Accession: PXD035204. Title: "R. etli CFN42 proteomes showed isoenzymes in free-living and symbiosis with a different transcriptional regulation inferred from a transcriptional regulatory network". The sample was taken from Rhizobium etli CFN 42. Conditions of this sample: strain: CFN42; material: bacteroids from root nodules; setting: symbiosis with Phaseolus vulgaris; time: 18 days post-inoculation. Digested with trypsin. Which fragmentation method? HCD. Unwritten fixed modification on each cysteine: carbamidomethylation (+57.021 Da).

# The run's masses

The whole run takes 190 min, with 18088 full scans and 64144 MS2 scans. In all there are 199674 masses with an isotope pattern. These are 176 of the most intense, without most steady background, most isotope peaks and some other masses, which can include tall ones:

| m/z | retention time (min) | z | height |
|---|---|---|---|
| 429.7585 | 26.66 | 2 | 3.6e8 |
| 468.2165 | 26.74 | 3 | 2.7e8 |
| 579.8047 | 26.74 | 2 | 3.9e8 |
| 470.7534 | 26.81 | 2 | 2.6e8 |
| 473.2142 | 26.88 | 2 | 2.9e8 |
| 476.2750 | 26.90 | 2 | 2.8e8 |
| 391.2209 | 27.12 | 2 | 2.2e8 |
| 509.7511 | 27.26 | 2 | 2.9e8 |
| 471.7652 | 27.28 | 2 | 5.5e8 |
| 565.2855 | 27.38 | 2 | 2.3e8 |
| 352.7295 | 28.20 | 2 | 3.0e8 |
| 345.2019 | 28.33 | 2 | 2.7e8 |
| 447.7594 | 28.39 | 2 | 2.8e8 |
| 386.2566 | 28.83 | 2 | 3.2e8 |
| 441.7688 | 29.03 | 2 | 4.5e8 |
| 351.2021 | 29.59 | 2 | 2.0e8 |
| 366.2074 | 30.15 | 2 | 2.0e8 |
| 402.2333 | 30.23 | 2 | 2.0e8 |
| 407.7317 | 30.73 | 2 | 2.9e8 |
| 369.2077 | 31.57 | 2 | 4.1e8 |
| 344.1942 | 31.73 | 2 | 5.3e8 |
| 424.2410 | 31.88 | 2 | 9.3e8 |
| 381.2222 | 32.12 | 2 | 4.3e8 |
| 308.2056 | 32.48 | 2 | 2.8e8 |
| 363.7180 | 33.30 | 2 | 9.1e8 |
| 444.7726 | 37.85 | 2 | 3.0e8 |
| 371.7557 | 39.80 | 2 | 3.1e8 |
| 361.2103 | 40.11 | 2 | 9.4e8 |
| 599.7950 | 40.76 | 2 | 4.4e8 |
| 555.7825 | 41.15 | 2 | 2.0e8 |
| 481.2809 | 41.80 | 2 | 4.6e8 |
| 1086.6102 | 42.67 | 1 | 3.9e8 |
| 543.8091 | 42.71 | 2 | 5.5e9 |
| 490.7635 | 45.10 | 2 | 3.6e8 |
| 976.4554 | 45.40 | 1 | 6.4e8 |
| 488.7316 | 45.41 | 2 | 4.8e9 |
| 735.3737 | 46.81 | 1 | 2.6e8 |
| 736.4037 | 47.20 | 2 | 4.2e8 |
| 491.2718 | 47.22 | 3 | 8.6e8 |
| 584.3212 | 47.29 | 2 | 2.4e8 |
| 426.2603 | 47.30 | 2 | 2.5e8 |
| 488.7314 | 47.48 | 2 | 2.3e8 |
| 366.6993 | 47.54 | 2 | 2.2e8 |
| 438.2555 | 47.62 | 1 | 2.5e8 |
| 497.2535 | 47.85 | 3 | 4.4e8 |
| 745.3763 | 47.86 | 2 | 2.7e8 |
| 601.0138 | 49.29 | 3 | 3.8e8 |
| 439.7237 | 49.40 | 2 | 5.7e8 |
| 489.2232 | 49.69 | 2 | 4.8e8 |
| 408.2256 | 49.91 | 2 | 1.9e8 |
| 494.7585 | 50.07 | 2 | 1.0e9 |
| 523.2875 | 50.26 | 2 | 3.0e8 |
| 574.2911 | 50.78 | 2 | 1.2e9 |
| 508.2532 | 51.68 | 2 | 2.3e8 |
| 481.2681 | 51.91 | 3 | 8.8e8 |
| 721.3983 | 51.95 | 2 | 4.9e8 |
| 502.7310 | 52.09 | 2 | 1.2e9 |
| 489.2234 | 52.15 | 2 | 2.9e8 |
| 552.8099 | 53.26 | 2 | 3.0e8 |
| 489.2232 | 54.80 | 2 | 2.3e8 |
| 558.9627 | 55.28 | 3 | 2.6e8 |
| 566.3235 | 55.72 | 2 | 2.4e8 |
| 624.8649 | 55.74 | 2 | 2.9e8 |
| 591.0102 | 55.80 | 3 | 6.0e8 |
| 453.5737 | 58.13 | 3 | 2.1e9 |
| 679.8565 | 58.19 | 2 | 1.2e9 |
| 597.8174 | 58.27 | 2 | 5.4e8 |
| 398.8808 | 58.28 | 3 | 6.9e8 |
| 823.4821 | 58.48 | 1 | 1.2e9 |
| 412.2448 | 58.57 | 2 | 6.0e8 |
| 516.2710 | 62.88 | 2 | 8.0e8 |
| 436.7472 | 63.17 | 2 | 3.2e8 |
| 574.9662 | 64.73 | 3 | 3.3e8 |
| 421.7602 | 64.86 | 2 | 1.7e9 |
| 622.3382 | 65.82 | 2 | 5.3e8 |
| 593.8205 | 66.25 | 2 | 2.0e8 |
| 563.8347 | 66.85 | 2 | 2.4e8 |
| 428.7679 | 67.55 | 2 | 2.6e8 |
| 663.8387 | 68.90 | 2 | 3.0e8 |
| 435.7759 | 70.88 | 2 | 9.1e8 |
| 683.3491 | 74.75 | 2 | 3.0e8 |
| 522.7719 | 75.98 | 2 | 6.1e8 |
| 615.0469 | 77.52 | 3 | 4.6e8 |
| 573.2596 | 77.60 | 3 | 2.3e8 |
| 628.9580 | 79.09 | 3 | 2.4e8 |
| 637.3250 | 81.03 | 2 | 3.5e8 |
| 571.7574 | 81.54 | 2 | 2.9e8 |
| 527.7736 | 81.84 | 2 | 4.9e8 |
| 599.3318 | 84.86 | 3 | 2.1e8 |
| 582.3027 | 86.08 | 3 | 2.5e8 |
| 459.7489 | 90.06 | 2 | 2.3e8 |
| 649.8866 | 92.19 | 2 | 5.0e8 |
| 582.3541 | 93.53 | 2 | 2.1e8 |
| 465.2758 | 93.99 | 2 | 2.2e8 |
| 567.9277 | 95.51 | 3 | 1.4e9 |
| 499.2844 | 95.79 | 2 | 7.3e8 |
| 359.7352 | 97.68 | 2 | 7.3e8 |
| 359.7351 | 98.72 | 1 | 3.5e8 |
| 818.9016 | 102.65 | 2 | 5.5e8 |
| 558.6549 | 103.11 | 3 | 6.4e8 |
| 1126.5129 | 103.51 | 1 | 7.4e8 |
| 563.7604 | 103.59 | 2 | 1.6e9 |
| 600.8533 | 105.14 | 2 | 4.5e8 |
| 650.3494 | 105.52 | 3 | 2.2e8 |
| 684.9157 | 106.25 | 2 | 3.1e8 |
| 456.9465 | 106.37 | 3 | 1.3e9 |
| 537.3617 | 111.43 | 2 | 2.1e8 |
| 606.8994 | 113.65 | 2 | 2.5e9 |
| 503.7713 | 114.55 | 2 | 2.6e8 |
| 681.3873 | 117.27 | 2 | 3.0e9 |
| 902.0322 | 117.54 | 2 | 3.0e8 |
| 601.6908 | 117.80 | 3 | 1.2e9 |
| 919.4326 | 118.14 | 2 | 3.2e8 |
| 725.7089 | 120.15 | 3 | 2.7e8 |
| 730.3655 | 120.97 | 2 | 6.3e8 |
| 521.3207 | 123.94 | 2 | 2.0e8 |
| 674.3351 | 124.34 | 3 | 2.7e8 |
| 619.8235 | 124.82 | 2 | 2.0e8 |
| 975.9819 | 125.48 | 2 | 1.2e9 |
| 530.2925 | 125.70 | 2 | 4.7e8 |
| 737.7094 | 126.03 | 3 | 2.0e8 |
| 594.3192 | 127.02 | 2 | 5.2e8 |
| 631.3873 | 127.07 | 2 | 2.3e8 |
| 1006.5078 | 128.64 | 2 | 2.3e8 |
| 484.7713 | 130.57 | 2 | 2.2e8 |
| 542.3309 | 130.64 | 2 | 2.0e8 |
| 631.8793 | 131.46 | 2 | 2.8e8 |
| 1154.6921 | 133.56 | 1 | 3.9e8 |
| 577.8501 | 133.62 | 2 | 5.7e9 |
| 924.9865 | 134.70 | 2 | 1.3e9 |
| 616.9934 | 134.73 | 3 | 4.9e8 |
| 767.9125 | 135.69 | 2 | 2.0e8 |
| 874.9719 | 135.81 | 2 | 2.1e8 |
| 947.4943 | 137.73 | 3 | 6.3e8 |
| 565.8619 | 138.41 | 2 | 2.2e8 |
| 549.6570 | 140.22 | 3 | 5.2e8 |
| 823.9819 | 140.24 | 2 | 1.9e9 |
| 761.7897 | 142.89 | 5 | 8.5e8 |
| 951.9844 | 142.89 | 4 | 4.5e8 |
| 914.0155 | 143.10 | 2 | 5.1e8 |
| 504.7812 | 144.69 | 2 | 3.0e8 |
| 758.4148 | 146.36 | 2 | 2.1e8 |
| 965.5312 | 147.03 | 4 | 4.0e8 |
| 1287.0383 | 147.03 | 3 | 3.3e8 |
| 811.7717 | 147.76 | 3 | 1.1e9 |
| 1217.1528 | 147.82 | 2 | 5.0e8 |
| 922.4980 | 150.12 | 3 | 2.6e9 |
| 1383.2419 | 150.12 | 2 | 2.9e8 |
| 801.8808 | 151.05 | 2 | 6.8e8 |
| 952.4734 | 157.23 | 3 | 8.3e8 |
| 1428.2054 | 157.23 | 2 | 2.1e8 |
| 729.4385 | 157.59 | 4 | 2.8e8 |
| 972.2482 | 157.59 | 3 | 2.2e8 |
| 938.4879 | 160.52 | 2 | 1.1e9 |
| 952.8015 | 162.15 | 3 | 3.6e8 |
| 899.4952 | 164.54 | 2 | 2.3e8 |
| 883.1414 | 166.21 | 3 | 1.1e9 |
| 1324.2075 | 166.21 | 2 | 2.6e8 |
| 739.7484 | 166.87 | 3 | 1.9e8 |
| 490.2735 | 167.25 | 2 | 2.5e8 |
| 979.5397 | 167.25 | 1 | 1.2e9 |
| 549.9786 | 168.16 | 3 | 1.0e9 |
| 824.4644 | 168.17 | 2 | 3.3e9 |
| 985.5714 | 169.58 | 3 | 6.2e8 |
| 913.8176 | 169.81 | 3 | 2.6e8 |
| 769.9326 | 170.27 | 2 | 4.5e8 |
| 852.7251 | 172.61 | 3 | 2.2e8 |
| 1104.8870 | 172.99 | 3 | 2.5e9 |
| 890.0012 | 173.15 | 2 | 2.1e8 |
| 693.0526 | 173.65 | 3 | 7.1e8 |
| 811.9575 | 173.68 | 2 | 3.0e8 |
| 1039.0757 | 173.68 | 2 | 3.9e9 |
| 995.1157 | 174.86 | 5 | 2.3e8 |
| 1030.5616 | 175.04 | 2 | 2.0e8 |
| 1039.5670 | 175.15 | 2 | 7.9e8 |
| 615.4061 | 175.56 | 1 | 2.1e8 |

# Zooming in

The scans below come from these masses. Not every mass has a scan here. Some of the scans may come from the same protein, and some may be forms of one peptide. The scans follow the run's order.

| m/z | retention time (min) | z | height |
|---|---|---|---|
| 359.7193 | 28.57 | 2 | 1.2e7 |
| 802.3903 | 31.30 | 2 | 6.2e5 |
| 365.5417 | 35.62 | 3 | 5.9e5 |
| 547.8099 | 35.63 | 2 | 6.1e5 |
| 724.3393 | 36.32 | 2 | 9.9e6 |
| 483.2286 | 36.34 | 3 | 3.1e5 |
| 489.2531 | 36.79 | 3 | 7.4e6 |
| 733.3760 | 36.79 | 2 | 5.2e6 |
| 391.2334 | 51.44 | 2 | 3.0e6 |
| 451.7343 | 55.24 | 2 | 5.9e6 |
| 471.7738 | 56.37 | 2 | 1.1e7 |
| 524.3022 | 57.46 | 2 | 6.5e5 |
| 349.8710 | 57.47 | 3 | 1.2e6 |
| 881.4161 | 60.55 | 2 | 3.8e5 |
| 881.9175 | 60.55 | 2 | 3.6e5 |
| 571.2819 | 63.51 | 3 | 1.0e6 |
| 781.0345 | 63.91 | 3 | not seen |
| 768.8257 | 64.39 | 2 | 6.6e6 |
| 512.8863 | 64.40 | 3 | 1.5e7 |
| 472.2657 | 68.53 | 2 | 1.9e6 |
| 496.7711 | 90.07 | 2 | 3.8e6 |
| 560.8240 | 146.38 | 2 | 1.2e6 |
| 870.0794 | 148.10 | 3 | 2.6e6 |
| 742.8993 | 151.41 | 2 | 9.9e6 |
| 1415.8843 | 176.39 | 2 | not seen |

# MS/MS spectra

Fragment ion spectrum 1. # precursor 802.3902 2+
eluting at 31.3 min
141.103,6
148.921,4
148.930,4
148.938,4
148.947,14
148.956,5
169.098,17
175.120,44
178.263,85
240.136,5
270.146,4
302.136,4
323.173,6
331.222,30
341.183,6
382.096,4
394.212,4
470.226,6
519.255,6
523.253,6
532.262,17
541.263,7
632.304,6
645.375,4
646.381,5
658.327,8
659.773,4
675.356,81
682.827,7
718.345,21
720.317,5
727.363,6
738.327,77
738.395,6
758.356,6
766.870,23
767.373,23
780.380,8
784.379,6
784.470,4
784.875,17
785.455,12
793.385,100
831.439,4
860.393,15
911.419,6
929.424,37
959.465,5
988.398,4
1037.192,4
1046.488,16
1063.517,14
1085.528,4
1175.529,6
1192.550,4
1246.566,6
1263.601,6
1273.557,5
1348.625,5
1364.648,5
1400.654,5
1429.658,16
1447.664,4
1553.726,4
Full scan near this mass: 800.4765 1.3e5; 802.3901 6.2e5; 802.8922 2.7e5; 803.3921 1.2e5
Marked peaks: 141.10: a2 | 169.10: b2 | 175.12: y1 | 240.14: b3 | 270.15: internal PAT | 302.14: internal TAE | 323.17: b4-H2O | 331.22: y2 | 341.18: b4 | 394.21: b5-H2O | 470.23: internal PATAE | 523.25: b6-H2O | 532.26: y9^2 | 541.26: b6 | 632.30: y11^2 | 658.33: y5-NH3 | 675.36: y5 | 682.83: y12^2 | 718.35: y13^2 | 727.36: b8 | 758.36: y14-NH3^2 | 766.87: y14^2 | 767.37: y14^2 13C | 793.39: precursor-H2O^2 | 860.39: y7-NH3 | 911.42: b10-H2O | 929.42: b10 | 959.47: y8-NH3 | 1046.49: y9-NH3 | 1063.52: y9 | 1175.53: y10-NH3 | 1192.55: y10 | 1246.57: y11-NH3 | 1263.60: y11 | 1273.56: b13 | 1364.65: y12 | 1429.66: b14
Call: APATAESVSDSQERR (confidence 0.99)
Source protein: Hypothetical conserved protein (RHE_CH01650, Q2K9N7)

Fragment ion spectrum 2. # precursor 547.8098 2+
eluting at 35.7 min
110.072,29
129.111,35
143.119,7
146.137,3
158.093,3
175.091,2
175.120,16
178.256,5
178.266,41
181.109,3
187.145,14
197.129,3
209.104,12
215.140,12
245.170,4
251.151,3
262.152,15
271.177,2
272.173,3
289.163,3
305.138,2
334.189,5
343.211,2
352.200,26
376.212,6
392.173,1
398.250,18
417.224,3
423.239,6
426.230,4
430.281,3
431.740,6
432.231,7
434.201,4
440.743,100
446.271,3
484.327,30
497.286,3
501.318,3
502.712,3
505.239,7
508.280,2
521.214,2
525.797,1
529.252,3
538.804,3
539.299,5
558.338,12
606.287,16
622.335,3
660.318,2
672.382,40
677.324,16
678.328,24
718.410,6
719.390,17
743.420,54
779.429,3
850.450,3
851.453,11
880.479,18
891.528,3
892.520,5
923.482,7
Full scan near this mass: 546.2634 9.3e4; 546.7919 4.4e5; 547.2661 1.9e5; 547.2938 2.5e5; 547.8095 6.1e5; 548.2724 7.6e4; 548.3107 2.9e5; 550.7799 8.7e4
Marked peaks: 110.07: Imm-H | 158.09: y1-NH3 | 175.12: y1 | 181.11: internal HA-CO | 187.15: a2 | 197.13: b2-H2O | 209.10: internal HA | 215.14: b2 | 251.15: internal LH | 271.18: y2-NH3 | 334.19: b3-H2O | 352.20: b3 | 423.24: b4 | 430.28: y4 | 432.23: y9-NH3^2 | 440.74: y9^2 | 497.29: y10^2 | 501.32: y5 | 538.80: precursor-H2O^2 | 539.30: precursor-NH3^2 | 558.34: y6 | 672.38: y7 | 743.42: y8 | 880.48: y9
Call: TLHANGAAAIR (confidence 0.99)
Source protein: Arginine--tRNA ligase (argS, Q2K975)

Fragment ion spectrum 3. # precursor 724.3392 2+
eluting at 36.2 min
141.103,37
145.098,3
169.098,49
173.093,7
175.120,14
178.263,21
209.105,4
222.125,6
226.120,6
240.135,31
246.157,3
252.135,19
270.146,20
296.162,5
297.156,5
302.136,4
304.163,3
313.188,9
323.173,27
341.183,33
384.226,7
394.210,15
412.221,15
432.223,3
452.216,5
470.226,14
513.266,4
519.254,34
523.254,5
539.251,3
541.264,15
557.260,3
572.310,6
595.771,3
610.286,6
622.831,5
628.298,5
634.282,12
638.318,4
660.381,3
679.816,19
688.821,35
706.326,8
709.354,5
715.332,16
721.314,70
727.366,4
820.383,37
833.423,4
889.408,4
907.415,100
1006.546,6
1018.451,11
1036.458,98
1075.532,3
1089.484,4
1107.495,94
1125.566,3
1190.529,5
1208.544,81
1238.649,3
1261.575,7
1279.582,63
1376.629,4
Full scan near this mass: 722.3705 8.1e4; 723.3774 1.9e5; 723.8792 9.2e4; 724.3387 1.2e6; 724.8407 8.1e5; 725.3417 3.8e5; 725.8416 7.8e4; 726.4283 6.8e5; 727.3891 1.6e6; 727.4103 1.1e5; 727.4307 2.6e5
Relative to scan 1, this peptide measures about 156.10 Da lighter. Recurring here: scan 1's b2, b3, b4, b6, b8 and y1. Shifted by that mass: that scan's y5 to 519.25 (y4 here), y9 to 907.42 (y8 here), y10 to 1036.46 (y9 here), y11 to 1107.50 (y10 here), y12 to 1208.54 (y11 here).
Marked peaks: 141.10: a2 | 145.10: internal AT-CO | 169.10: b2 | 173.09: internal AT | 175.12: y1 | 222.13: b3-H2O | 240.14: b3 | 252.14: internal PAT-H2O | 270.15: internal PAT | 302.14: internal TAE | 304.16: y2 | 313.19: a4 | 323.17: b4-H2O | 341.18: b4 | 384.23: a5 | 394.21: b5-H2O | 412.22: b5 | 432.22: y3 | 470.23: internal PATAE | 513.27: a6 | 519.25: y4 | 523.25: b6-H2O | 541.26: b6 | 557.26: internal PATAES | 595.77: y11-H2O^2 | 610.29: b7-H2O | 628.30: b7 | 634.28: y5 | 679.82: y13-H2O^2 | 688.82: y13^2 | 709.35: b8-H2O | 715.33: precursor-H2O^2 | 721.31: y6 | 727.37: b8 | 820.38: y7 | 889.41: y8-H2O | 907.42: y8 | 1018.45: y9-H2O | 1036.46: y9 | 1089.48: y10-H2O | 1107.50: y10 | 1190.53: y11-H2O | 1208.54: y11 | 1261.58: y12-H2O | 1279.58: y12 | 1376.63: y13
Call: APATAESVSDSQER (confidence 0.99)
Source protein: Hypothetical conserved protein (RHE_CH01650, Q2K9N7)

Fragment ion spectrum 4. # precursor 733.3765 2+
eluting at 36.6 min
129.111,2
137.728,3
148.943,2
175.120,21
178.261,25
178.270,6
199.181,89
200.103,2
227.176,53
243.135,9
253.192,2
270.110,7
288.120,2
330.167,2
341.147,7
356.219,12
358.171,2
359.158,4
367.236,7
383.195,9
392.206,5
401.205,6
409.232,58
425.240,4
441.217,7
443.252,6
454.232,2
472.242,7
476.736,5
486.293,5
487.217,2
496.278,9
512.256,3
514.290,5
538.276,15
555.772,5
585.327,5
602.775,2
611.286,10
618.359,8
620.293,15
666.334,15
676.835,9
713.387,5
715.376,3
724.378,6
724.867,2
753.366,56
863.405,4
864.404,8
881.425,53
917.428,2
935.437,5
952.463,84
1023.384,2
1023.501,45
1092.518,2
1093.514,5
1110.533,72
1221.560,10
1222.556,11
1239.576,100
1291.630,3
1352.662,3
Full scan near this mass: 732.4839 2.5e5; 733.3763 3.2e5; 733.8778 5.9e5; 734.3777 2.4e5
Marked peaks: 175.12: y1 | 199.18: a2 | 200.10: internal AQ | 227.18: b2 | 243.14: internal IE | 270.11: internal ESA-H2O | 288.12: internal ESA | 330.17: internal IES | 356.22: b3 | 358.17: internal SAAQ | 359.16: internal ESAA | 392.21: y3-NH3 | 401.21: internal IESA | 409.23: y3 | 425.24: b4-H2O | 441.22: y7^2 | 443.25: b4 | 476.74: y8^2 | 486.29: a5 | 496.28: b5-H2O | 512.26: y9^2 | 514.29: b5 | 538.28: y4 | 555.77: y10^2 | 585.33: b6 | 611.29: y11-H2O^2 | 620.29: y11^2 | 666.33: y5 | 676.84: y12^2 | 713.39: b7 | 724.38: precursor-H2O^2 | 724.87: precursor-NH3^2 | 753.37: y6 | 864.40: y7-NH3 | 881.43: y7 | 935.44: y8-NH3 | 952.46: y8 | 1023.50: y9 | 1092.52: y10-H2O | 1093.51: y10-NH3 | 1110.53: y10 | 1221.56: y11-H2O | 1222.56: y11-NH3 | 1239.58: y11 | 1291.63: b12 | 1352.66: y12
Call: IIESAAQSQEPHR (confidence 0.99)
Source protein: Arginine--tRNA ligase (argS, Q2K975)

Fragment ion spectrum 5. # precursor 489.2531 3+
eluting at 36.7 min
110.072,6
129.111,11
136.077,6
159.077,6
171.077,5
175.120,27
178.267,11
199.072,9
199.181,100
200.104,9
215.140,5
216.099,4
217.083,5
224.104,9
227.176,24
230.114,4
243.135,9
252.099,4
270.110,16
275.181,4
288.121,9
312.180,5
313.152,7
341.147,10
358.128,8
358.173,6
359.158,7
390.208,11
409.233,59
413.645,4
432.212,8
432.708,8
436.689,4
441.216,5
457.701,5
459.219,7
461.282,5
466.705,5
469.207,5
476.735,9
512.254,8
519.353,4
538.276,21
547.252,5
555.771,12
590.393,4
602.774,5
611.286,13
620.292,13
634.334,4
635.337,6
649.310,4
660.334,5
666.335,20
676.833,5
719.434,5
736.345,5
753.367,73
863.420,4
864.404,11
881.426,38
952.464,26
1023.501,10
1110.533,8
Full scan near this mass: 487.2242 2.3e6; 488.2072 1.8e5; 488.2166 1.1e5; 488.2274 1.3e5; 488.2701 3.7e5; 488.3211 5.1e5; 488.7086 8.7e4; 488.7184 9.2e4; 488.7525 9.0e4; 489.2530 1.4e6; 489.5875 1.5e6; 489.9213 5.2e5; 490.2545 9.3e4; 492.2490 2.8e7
Same neutral mass as scan 4, in a different charge state and at about the same time. The peaks in common include scan 4's y8, y8^2, y9, y9^2, y10, y10^2, y11^2 and y12^2.
Marked peaks: 110.07: Imm-H | 159.08: internal SA | 175.12: y1 | 199.07: internal ES-H2O | 199.18: a2 | 200.10: internal AQ | 215.14: internal IE-CO | 216.10: internal QS | 217.08: internal ES | 227.18: b2 | 230.11: internal SAA | 243.14: internal IE | 270.11: internal ESA-H2O | 288.12: internal ESA | 312.18: y2 | 358.17: internal SAAQ | 359.16: internal ESAA | 409.23: y3 | 432.21: y7-H2O^2 | 432.71: y7-NH3^2 | 441.22: y7^2 | 476.74: y8^2 | 512.25: y9^2 | 538.28: y4 | 547.25: y10-NH3^2 | 555.77: y10^2 | 611.29: y11-H2O^2 | 620.29: y11^2 | 649.31: y5-NH3 | 666.34: y5 | 676.83: y12^2 | 736.35: y6-NH3 | 753.37: y6 | 863.42: y7-H2O | 864.40: y7-NH3 | 881.43: y7 | 952.46: y8 | 1023.50: y9 | 1110.53: y10
Call: IIESAAQSQEPHR (confidence 0.99)
Source protein: Arginine--tRNA ligase (argS, Q2K975)

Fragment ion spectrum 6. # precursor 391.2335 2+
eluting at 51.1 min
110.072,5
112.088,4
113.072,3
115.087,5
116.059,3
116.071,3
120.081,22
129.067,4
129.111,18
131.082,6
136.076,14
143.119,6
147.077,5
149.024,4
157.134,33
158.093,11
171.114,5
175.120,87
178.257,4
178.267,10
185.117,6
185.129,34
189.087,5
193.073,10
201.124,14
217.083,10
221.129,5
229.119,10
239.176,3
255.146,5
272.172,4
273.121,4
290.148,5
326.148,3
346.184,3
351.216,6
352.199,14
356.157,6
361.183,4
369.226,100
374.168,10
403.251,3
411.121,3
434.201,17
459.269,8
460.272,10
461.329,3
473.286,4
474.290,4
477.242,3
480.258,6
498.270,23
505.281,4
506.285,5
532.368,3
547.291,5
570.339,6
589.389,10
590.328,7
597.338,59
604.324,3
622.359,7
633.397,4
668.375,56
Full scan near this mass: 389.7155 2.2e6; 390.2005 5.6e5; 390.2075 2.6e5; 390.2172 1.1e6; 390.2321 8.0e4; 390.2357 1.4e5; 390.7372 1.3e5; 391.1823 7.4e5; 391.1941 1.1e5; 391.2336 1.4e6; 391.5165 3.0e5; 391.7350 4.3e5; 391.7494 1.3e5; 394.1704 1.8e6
Marked peaks: 112.09: Imm-R-NH3 | 143.12: internal AV-CO | 157.13: a2 | 158.09: y1-NH3 | 171.11: internal AV | 175.12: y1 | 185.13: b2 | 201.12: internal VE-CO | 229.12: internal VE | 255.15: y2-NH3 | 272.17: y2 | 351.22: y3-H2O | 352.20: y3-NH3 | 369.23: y3 | 480.26: y4-H2O | 498.27: y4 | 597.34: y5 | 668.38: y6
Call: IAVEPPR (confidence 0.99)
Source protein: Arginine--tRNA ligase (argS, Q2K975)

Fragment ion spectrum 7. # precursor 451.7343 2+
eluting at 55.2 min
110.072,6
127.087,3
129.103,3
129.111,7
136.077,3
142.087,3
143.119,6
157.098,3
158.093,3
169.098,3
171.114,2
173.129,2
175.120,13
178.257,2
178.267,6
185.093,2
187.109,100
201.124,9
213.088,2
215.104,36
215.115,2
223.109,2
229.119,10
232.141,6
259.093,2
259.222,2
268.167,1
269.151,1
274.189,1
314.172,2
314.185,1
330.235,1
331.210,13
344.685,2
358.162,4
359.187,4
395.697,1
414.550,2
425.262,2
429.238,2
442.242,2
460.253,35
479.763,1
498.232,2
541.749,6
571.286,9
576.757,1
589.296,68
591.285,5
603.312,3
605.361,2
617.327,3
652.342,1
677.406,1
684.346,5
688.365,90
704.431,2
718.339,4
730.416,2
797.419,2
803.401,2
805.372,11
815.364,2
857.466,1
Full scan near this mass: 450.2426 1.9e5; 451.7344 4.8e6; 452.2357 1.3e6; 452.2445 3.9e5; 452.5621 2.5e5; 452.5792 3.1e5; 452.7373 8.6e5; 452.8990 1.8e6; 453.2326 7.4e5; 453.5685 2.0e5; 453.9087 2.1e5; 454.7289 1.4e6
Marked peaks: 129.10: internal VG-CO | 157.10: internal VG | 158.09: y1-NH3 | 175.12: y1 | 187.11: a2 | 201.12: internal VE-CO | 215.10: b2 | 215.12: y2-NH3 | 229.12: internal VE | 232.14: y2 | 259.09: internal EE | 314.17: b3 | 314.19: y3-NH3 | 331.21: y3 | 344.69: y6^2 | 358.16: internal VEE | 442.24: y4-H2O | 460.25: y4 | 571.29: y5-H2O | 589.30: y5 | 688.37: y6
Call: DVVEEVGR (confidence 0.99)
Source protein: Arginine--tRNA ligase (argS, Q2K975)

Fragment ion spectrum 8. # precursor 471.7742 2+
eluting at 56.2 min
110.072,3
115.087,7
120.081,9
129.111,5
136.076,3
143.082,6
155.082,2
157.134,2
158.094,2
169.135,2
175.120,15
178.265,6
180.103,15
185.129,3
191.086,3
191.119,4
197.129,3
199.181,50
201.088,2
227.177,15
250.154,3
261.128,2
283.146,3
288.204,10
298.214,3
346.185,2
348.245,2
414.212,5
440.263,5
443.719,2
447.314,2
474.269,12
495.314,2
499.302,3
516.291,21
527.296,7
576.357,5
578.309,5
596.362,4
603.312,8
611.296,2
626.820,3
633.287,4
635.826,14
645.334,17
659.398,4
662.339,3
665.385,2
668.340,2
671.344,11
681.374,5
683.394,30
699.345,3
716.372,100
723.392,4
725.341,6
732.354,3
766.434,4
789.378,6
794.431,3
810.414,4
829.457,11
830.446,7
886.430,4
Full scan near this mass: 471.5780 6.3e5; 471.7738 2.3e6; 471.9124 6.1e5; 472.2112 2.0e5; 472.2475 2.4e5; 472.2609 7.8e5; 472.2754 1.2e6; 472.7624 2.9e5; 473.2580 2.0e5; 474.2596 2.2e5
Marked peaks: 157.13: internal IA-CO | 158.09: y1-NH3 | 175.12: y1 | 185.13: internal IA | 199.18: a2 | 201.09: internal AE | 227.18: b2 | 298.21: b3 | 346.19: y3 | 516.29: y5 | 645.33: y6 | 699.35: y7-NH3 | 716.37: y7 | 829.46: y8
Call: IIAEGLNGR (confidence 0.99)
Source protein: Probable arylesterase protein (RHE_CH01936, Q2K8W4)
Likely co-fragmented peptide: AADRLPGEEGELR (3+), giving 143.08: b2 | 288.20: y2 | 414.21: b4 | 474.27: y4 | 527.30: b5 | 603.31: y5 | 681.37: b7 | 732.35: y6 | 789.38: y7 | 810.41: b8 | 886.43: y8

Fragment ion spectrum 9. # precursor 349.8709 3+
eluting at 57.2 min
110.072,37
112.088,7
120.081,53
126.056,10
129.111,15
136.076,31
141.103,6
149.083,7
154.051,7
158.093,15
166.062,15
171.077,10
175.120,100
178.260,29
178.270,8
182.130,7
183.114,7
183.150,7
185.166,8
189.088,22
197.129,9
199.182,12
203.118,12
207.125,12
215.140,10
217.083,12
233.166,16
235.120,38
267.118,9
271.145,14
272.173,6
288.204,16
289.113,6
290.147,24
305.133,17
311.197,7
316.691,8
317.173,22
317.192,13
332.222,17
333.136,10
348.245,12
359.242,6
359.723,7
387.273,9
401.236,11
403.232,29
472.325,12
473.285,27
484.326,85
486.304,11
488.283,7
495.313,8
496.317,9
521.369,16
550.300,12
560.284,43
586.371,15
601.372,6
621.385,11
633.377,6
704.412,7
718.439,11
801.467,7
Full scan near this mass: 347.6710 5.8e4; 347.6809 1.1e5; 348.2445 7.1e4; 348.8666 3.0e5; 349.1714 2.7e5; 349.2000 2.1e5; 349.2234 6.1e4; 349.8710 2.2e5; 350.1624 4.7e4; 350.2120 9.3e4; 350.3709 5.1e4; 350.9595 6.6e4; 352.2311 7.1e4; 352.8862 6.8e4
Marked peaks: 110.07: Imm-H | 112.09: Imm-R-NH3 | 158.09: y1-NH3 | 175.12: y1 | 189.09: a2 | 217.08: b2 | 288.20: y2 | 311.20: y5^2 | 359.72: y6^2 | 387.27: y3 | 484.33: y4 | 621.39: y5 | 718.44: y6
Call: SEIPHPVIR (confidence 0.99)
Source protein: Probable transcriptional regulator protein, AraC family (RHE_CH02946, Q2K623)

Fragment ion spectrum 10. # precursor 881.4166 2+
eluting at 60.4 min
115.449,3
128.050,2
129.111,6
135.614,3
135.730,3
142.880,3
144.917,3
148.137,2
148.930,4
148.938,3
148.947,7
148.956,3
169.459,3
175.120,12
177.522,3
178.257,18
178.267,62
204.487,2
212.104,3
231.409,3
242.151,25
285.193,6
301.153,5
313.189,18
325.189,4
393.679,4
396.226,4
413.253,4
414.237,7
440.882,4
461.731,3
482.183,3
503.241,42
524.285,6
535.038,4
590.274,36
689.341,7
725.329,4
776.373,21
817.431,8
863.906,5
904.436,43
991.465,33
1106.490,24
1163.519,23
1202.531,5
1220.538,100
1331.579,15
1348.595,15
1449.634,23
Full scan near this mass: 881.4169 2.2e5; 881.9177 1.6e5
Marked peaks: 175.12: y1 | 242.15: b3 | 285.19: a4 | 313.19: b4 | 396.23: b5-H2O | 414.24: b5 | 503.24: y4 | 590.27: y5 | 689.34: y6 | 725.33: y15^2 | 776.37: y7 | 904.44: y9 | 991.47: y10 | 1202.53: y13-NH3 | 1331.58: y14-NH3 | 1348.60: y14 | 1449.63: y15
Call: GALATEGGNSGASVSPACR (confidence 0.99)
Source protein: Uncharacterized protein (GGE46_002566, A0A7W6V9B5)

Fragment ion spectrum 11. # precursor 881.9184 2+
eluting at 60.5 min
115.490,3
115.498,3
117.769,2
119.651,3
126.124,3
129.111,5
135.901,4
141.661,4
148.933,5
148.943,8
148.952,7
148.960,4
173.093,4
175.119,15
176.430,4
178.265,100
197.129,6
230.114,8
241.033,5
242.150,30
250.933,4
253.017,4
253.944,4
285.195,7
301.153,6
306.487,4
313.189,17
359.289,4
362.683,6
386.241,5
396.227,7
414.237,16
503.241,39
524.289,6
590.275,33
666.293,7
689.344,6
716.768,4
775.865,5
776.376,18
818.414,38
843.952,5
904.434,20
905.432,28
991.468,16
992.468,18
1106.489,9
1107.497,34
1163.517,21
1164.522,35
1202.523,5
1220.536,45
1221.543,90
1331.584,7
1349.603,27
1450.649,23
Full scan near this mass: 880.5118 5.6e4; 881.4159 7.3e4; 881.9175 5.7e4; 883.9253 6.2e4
Against scan 10, the neutral mass is about 1.00 Da heavier. Shared peaks include scan 10's b5, y1, y4, y5, y6, y7, y9 and y10.
Marked peaks: 175.12: y1 | 242.15: b3 | 285.20: a4 | 313.19: b4 | 386.24: a5 | 396.23: b5-H2O | 414.24: b5 | 503.24: y4 | 590.28: y5 | 666.29: y14-H2O^2 | 689.34: y6 | 776.38: y7 | 904.43: y9 | 991.47: y10 | 992.47: y10 13C | 1106.49: y11 | 1163.52: y12 | 1202.52: y13-H2O | 1220.54: y13
Call: GALATEGGN[+0.9840]SGASVSPACR (confidence 0.90)
Source protein: Uncharacterized protein (GGE46_002566, A0A7W6V9B5)

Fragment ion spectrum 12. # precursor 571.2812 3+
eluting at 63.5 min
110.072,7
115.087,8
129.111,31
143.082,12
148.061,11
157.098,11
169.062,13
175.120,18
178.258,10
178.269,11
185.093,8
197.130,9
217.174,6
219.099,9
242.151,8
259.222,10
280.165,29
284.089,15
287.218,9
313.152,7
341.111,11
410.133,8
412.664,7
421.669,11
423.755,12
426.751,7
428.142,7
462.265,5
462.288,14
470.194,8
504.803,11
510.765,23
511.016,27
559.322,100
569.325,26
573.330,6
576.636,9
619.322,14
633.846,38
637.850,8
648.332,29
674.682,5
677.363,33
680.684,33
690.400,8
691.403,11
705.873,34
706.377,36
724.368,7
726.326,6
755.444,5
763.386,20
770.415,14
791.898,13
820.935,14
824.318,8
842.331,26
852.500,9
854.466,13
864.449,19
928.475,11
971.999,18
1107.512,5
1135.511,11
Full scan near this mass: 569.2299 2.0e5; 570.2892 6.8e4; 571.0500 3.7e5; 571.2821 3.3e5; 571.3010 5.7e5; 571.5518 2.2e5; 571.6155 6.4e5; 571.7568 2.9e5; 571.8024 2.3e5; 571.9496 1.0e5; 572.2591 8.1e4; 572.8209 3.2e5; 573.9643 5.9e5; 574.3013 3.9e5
Marked peaks: 157.10: internal PS-CO | 169.06: b2-H2O | 175.12: y1 | 185.09: internal PS | 197.13: internal PV | 280.17: y5^2 | 284.09: b3-H2O | 341.11: b4-H2O | 421.67: b8-H2O^2 | 426.75: y8^2 | 428.14: b5-H2O | 462.27: y4 | 470.19: b9-H2O^2 | 504.80: y9^2 | 559.32: y5 | 569.33: y10^2 | 633.85: y11^2 | 677.36: y12^2 | 705.87: y13^2 | 706.38: y13^2 13C | 755.44: y7 | 763.39: y14^2 | 791.90: y15^2 | 842.33: b8-H2O | 852.50: y8 | 1135.51: b11-H2O
Call: EGDGSEERPPVPSSIR (confidence 0.99)
Source protein: Probable transcriptional regulator protein, AraC family (RHE_CH02946, Q2K623)

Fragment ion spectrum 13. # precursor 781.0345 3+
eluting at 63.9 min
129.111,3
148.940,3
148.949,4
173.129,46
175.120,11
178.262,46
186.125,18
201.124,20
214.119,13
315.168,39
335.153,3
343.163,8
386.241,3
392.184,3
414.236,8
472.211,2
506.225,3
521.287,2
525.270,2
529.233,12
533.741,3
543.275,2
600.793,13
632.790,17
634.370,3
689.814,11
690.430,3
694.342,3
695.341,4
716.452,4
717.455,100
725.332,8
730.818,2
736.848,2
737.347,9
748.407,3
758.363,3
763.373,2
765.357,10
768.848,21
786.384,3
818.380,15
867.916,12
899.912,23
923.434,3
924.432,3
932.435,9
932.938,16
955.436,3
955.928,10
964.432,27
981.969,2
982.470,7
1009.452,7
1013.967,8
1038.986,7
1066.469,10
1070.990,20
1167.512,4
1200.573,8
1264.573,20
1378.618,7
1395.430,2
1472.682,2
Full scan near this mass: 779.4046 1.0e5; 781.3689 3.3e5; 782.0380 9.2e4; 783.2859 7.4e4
Marked peaks: 173.13: a2 | 175.12: y1 | 186.13: internal VN-CO | 201.12: b2 | 214.12: internal VN | 315.17: b3 | 335.15: y2 | 343.16: internal NVE | 386.24: a4 | 392.18: internal VEY | 414.24: b4 | 472.21: y3 | 506.23: internal NVEY | 525.27: b5-H2O | 529.23: y4 | 533.74: y9^2 | 543.28: b5 | 600.79: y11-CH4SO^2 | 632.79: y11^2 | 689.81: y12^2 | 725.33: y13^2 | 736.85: y14-CH4SO^2 | 765.36: y6 | 768.85: y14^2 | 786.38: y15-CH4SO^2 | 818.38: y15^2 | 867.92: y16-CH4SO^2 | 899.91: y16^2 | 932.44: y17-CH4SO^2 | 932.94: y17-CH4SO^2 13C | 955.44: y17-H2O^2 | 955.93: y17-NH3^2 | 964.43: y17^2 | 981.97: y18-CH4SO^2 | 1009.45: y8 | 1013.97: y18^2 | 1038.99: y19-CH4SO^2 | 1066.47: y9 | 1070.99: y19^2 | 1167.51: y10 | 1200.57: y11-CH4SO | 1264.57: y11 | 1378.62: y12 | 1472.68: y14-CH4SO
Call: TVNVEYVSANPTGPM[+15.9949]HVGHCR (confidence 0.99)
Source protein: Arginine--tRNA ligase (argS, Q2K975)

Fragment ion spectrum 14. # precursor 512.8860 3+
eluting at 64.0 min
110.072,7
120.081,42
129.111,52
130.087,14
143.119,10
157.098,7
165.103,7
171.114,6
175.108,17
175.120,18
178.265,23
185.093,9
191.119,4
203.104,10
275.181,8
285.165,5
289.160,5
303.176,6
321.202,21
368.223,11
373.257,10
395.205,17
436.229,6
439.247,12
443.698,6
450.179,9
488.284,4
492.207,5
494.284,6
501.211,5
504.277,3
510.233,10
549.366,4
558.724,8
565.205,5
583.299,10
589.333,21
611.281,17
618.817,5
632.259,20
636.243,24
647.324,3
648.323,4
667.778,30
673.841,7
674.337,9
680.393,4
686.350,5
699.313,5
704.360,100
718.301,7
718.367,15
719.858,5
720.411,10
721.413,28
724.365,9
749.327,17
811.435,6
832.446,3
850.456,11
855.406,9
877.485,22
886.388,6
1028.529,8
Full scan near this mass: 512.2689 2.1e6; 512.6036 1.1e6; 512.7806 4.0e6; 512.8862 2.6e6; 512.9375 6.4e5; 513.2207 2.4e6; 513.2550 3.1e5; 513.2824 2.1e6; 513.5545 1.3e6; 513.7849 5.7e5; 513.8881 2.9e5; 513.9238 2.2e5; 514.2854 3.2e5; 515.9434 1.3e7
Marked peaks: 110.07: Imm-H | 120.08: Imm-F | 175.11: a2 | 175.12: y1 | 185.09: b2-H2O | 203.10: b2 | 443.70: y7^2 | 450.18: y3 | 492.21: y8-H2O^2 | 501.21: y8^2 | 558.72: y9^2 | 565.21: y4 | 632.26: y10^2 | 636.24: y5 | 667.78: y11^2 | 718.30: y12^2 | 749.33: y6 | 886.39: y7
Call: TTAFDDHLADCDR (confidence 0.99)
Source protein: Probable arylesterase protein (RHE_CH01936, Q2K8W4)

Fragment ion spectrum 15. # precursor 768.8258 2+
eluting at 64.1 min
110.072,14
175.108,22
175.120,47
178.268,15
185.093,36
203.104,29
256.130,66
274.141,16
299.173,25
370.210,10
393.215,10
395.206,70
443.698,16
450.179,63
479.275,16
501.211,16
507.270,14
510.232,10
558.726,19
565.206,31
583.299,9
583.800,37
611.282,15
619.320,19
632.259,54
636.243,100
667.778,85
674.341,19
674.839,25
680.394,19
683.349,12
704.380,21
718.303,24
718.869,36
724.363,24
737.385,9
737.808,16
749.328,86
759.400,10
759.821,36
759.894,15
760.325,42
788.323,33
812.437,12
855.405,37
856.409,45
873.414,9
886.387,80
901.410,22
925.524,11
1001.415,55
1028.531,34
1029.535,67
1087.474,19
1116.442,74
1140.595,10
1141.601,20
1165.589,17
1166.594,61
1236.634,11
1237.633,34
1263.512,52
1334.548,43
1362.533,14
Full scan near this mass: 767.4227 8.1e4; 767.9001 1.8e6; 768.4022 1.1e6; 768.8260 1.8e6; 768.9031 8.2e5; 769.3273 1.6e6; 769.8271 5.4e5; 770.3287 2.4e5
Same neutral mass as scan 14, in a different charge state and at about the same time. Shared peaks include that scan's y6, y7, y7^2, y8^2, y9^2, y10^2, y11^2 and y12^2.
Marked peaks: 110.07: Imm-H | 175.11: a2 | 175.12: y1 | 185.09: b2-H2O | 203.10: b2 | 256.13: b3-H2O | 274.14: b3 | 443.70: y7^2 | 450.18: y3 | 501.21: y8^2 | 558.73: y9^2 | 565.21: y4 | 632.26: y10^2 | 636.24: y5 | 667.78: y11^2 | 718.30: y12^2 | 749.33: y6 | 759.82: precursor-H2O^2 | 760.33: a7 | 788.32: b7 | 873.41: a8 | 886.39: y7 | 901.41: b8 | 1001.42: y8 | 1087.47: b10 | 1116.44: y9 | 1263.51: y10 | 1334.55: y11 | 1362.53: b12
Call: TTAFDDHLADCDR (confidence 0.99)
Source protein: Probable arylesterase protein (RHE_CH01936, Q2K8W4)

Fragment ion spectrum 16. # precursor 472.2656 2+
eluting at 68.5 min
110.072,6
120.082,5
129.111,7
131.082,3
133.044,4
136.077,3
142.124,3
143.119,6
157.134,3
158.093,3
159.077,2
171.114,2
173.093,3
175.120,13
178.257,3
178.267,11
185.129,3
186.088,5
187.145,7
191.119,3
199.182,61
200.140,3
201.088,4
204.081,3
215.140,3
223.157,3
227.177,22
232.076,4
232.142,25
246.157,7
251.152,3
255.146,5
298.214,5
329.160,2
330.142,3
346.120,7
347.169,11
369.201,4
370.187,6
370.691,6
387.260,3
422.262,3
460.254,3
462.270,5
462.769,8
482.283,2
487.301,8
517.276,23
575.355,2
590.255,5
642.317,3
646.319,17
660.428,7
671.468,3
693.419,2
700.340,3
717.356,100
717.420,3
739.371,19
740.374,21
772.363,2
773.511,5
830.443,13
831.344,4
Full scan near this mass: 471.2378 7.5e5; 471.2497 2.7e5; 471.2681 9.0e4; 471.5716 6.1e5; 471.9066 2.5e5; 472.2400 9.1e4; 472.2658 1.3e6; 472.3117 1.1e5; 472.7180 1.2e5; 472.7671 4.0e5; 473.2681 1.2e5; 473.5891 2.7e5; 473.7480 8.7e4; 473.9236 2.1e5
Relative to scan 8, this peptide measures about 0.98 Da heavier. Shared peaks include scan 8's b2, b3 and y1. Shifted by that mass: scan 8's y3 to 347.17, y5 to 517.28, y6 to 646.32, y7 to 717.36, y8 to 830.44.
Marked peaks: 143.12: internal GL-CO | 157.13: internal IA-CO | 158.09: y1-NH3 | 171.11: internal GL | 173.09: internal AE-CO | 175.12: y1 | 185.13: internal IA | 199.18: a2 | 201.09: internal AE | 227.18: b2 | 232.14: y2 | 298.21: b3 | 329.16: y3-H2O | 330.14: y3-NH3 | 347.17: y3 | 460.25: y4 | 517.28: y5 | 646.32: y6 | 717.36: y7 | 830.44: y8
Call: IIAEGLN[+0.9840]GR (confidence 0.99)
Source protein: Probable arylesterase protein (RHE_CH01936, Q2K8W4)

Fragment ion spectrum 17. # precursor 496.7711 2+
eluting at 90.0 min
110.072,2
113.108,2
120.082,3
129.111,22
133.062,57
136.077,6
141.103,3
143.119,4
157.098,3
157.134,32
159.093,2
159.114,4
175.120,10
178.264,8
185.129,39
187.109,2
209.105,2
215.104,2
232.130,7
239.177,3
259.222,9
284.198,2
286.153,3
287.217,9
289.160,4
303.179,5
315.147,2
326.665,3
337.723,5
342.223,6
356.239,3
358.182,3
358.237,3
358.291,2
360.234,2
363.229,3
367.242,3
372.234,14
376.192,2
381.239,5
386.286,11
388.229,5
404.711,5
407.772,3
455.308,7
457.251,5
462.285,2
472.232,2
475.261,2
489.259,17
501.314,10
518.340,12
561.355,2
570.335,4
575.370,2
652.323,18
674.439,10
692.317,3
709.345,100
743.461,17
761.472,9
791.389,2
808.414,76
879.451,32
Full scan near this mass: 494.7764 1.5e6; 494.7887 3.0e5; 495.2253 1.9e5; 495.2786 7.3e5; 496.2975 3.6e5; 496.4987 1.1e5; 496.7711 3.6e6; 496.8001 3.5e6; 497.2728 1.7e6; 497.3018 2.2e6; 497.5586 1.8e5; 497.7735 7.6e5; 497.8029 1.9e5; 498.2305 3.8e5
Marked peaks: 136.08: Imm-Y | 157.10: internal VG | 157.13: a2 | 159.09: Imm-W | 175.12: y1 | 185.13: b2 | 284.20: b3 | 286.15: y2-NH3 | 303.18: y2 | 315.15: internal WQ | 326.67: y4^2 | 404.71: y6^2 | 472.23: y3-NH3 | 489.26: y3 | 652.32: y4 | 692.32: y5-NH3 | 709.35: y5 | 791.39: y6-NH3 | 808.41: y6 | 879.45: y7
Call: LAVGYWQR (confidence 0.99)
Source protein: Arginine--tRNA ligase (argS, Q2K975)

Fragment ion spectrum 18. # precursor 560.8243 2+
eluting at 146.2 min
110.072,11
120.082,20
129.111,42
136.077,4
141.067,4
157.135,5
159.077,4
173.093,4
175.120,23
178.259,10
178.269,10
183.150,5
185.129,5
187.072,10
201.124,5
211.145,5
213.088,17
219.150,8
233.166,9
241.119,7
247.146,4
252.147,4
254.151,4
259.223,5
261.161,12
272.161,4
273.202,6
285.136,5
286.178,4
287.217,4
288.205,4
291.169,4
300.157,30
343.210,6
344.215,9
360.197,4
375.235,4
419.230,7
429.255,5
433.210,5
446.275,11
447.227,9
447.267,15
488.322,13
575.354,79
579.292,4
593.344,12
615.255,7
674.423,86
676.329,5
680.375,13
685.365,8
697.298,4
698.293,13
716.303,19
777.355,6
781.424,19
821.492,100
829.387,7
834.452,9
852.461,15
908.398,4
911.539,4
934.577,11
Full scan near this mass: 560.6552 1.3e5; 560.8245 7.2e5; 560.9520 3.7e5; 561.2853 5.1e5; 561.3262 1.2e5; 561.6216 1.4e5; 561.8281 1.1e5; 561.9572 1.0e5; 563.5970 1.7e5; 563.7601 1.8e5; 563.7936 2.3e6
Marked peaks: 120.08: Imm-F | 159.08: a2 | 175.12: y1 | 187.07: b2 | 201.12: internal SL | 219.15: internal FV-CO | 233.17: internal IF-CO | 247.15: internal FV | 261.16: internal IF | 272.16: a3 | 288.21: y2 | 300.16: b3 | 419.23: a4 | 447.23: b4 | 488.32: y4 | 575.35: y5 | 674.42: y6 | 821.49: y7 | 934.58: y8
Call: ADIFVSSLLR (confidence 0.99)
Source protein: Hypothetical conserved protein (RHE_CH01255, Q2KAS6)
Likely co-fragmented peptide: HFAGSDTLATSFALSR (3+), giving 285.14: b2 | 375.24: y3 | 446.28: y4 | 593.34: y5 | 615.26: b6 | 680.38: y6 | 716.30: b7 | 781.42: y7 | 829.39: b8 | 852.46: y8

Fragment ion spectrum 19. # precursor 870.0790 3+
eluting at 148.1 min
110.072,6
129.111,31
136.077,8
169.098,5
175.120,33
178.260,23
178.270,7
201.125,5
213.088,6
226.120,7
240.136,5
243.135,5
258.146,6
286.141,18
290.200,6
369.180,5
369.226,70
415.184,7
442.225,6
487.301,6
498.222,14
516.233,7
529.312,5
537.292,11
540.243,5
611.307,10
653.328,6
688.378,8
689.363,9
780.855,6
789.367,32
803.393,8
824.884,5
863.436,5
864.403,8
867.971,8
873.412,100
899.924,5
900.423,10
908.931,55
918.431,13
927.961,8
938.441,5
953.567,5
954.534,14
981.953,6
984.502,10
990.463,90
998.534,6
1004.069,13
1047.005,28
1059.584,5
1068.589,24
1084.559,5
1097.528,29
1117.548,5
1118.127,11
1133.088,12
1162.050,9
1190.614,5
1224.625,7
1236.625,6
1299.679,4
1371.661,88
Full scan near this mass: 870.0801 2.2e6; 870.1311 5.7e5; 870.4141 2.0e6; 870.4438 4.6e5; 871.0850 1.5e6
Marked peaks: 136.08: Imm-Y | 169.10: internal AP | 175.12: y1 | 226.12: internal PQ | 240.14: internal APA | 243.14: internal LE | 258.15: a3 | 286.14: b3 | 415.18: b4 | 498.22: b5-H2O | 516.23: b5 | 611.31: b6-H2O | 688.38: y5 | 780.86: y13-NH3^2 | 789.37: y13^2 | 824.88: y14^2 | 864.40: precursor-NH3^3 | 873.41: y15^2 | 899.92: y16-H2O^2 | 900.42: y7-H2O | 908.93: y16^2 | 918.43: y7 | 981.95: y17-NH3^2 | 990.46: y17^2 | 1047.01: y18^2 | 1097.53: y19^2 | 1162.05: y20^2
Call: DGLETLYAPAPQTAFDDDEIRDR (confidence 0.99)
Source protein: Hypothetical conserved protein (RHE_CH01255, Q2KAS6)

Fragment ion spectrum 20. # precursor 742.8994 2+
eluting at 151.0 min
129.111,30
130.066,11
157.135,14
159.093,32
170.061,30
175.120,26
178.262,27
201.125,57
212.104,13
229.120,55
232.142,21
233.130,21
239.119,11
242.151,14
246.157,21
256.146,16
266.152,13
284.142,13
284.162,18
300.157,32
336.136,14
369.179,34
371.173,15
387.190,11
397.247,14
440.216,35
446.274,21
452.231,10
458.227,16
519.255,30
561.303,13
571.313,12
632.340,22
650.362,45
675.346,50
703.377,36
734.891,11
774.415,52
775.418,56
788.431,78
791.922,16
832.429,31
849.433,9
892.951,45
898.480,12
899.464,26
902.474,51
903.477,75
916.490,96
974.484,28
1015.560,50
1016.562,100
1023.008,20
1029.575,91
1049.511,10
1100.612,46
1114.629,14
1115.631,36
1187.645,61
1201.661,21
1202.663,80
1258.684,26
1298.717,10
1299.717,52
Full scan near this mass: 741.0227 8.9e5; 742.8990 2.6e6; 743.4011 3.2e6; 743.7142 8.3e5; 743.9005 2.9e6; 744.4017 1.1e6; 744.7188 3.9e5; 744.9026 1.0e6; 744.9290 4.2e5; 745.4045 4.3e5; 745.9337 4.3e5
Marked peaks: 159.09: Imm-W | 175.12: y1 | 242.15: internal ALG | 246.16: y2 | 256.15: a2 | 266.15: internal PSV-H2O | 284.14: b2 | 284.16: internal PSV | 371.17: b3 | 387.19: internal LGSE | 397.25: internal PSVL | 452.23: b4-H2O | 519.26: y5 | 632.34: y6 | 703.38: y7 | 774.42: y8 | 902.47: y9 | 1015.56: y10 | 1114.63: y11 | 1201.66: y12 | 1298.72: y13
Call: WPSVLQAALGSEAR (confidence 0.99)
Source protein: Probable arylesterase protein (RHE_CH01936, Q2K8W4)

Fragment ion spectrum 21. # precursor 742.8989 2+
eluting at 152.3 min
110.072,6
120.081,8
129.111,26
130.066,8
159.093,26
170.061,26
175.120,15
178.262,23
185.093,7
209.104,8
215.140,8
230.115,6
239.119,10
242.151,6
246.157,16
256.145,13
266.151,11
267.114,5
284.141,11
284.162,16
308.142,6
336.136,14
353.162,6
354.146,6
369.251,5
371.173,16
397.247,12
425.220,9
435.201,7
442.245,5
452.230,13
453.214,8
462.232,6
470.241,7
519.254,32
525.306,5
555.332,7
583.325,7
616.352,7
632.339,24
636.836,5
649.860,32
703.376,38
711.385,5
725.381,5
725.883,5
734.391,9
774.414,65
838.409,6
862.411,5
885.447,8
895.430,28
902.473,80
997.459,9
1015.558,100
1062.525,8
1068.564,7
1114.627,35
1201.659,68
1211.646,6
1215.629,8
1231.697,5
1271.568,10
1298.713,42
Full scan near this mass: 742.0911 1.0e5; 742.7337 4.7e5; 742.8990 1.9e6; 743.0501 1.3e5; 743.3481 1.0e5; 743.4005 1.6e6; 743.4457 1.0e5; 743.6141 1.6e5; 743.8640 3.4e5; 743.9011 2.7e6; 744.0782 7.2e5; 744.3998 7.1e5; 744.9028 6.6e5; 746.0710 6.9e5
The same precursor as scan 20. Shared peaks include scan 20's y6, y7, y8, y9, y10, y11, y12 and y13.
Marked peaks: 159.09: Imm-W | 175.12: y1 | 185.09: internal PS | 242.15: internal LQ | 246.16: y2 | 256.15: a2 | 266.15: internal PSV-H2O | 284.14: b2 | 284.16: internal PSV | 353.16: b3-H2O | 371.17: b3 | 397.25: internal PSVL | 442.25: a4 | 452.23: b4-H2O | 462.23: y4 | 470.24: b4 | 519.25: y5 | 525.31: internal PSVLQ | 555.33: a5 | 583.33: b5 | 632.34: y6 | 649.86: y13^2 | 703.38: y7 | 711.39: b6 | 734.39: precursor-NH3^2 | 774.41: y8 | 885.45: y9-NH3 | 902.47: y9 | 1015.56: y10 | 1114.63: y11 | 1201.66: y12 | 1298.71: y13
Call: WPSVLQAALGSEAR (confidence 0.99)
Source protein: Probable arylesterase protein (RHE_CH01936, Q2K8W4)

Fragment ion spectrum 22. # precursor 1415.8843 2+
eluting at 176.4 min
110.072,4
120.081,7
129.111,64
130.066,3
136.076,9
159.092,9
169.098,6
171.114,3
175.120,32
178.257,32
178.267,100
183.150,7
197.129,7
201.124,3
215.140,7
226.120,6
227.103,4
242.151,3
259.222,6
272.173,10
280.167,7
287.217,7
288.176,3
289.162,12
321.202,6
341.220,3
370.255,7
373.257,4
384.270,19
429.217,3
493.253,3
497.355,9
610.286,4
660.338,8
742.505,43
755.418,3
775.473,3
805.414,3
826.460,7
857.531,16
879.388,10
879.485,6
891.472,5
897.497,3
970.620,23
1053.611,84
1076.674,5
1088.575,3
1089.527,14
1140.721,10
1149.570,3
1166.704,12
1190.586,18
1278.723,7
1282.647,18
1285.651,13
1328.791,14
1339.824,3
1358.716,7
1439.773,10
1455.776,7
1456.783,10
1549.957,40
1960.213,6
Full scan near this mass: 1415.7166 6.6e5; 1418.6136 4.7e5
Marked peaks: none made
Call: unidentified

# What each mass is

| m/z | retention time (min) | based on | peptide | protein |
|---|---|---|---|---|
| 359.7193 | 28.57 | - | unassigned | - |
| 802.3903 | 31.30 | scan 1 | APATAESVSDSQERR | Hypothetical conserved protein (Q2K9N7) |
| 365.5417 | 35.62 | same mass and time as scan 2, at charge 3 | TLHANGAAAIR | argS |
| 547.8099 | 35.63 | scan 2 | TLHANGAAAIR | argS |
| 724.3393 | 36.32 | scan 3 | APATAESVSDSQER | Hypothetical conserved protein (Q2K9N7) |
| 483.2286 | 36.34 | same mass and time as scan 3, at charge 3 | APATAESVSDSQER | Hypothetical conserved protein (Q2K9N7) |
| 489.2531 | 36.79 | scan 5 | IIESAAQSQEPHR | argS |
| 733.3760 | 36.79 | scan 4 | IIESAAQSQEPHR | argS |
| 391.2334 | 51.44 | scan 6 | IAVEPPR | argS |
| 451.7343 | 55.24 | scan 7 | DVVEEVGR | argS |
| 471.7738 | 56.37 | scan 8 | IIAEGLNGR | Probable arylesterase protein (Q2K8W4) |
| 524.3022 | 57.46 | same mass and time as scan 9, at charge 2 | SEIPHPVIR | Probable transcriptional regulator protein, AraC family (Q2K623) |
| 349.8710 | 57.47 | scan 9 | SEIPHPVIR | Probable transcriptional regulator protein, AraC family (Q2K623) |
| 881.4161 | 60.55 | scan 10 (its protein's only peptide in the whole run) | GALATEGGNSGASVSPACR | Uncharacterized protein (A0A7W6V9B5) (rests on one peptide) |
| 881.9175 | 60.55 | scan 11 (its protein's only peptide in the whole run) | GALATEGGN[+0.9840]SGASVSPACR | Uncharacterized protein (A0A7W6V9B5) (rests on one peptide) |
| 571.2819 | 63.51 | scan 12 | EGDGSEERPPVPSSIR | Probable transcriptional regulator protein, AraC family (Q2K623) |
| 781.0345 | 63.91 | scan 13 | TVNVEYVSANPTGPM[+15.9949]HVGHCR | argS |
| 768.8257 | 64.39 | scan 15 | TTAFDDHLADCDR | Probable arylesterase protein (Q2K8W4) |
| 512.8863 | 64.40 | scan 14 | TTAFDDHLADCDR | Probable arylesterase protein (Q2K8W4) |
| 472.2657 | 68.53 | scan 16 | IIAEGLN[+0.9840]GR | Probable arylesterase protein (Q2K8W4) |
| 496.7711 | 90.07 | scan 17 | LAVGYWQR | argS |
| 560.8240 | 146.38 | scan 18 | ADIFVSSLLR | Hypothetical conserved protein (Q2KAS6) |
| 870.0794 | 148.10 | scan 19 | DGLETLYAPAPQTAFDDDEIRDR | Hypothetical conserved protein (Q2KAS6) |
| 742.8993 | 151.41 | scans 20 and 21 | WPSVLQAALGSEAR | Probable arylesterase protein (Q2K8W4) |
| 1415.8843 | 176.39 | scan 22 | unassigned | - |

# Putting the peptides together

- Scans 1 and 3: 2 peptides of Hypothetical conserved protein (RHE_CH01650, Q2K9N7). These scans cover residues 54-68 of its 167 residues.
- Scans 2, 4, 5, 6, 7, 13 and 17: 6 peptides of Arginine--tRNA ligase (argS, Q2K975). These scans cover residues 33-39, 94-101, 123-143, 265-275, 412-419 and 507-519 of its 585 residues.
- Scans 8, 14, 15, 16, 20 and 21: 3 peptides of Probable arylesterase protein (RHE_CH01936, Q2K8W4). These scans cover residues 30-65 of its 213 residues.
- Scans 9 and 12: 2 peptides of Probable transcriptional regulator protein, AraC family (RHE_CH02946, Q2K623). These scans cover residues 103-111 and 150-165 of its 264 residues.
- Scans 18 and 19: 2 peptides of Hypothetical conserved protein (RHE_CH01255, Q2KAS6). These scans cover residues 5-14 and 44-66 of its 114 residues.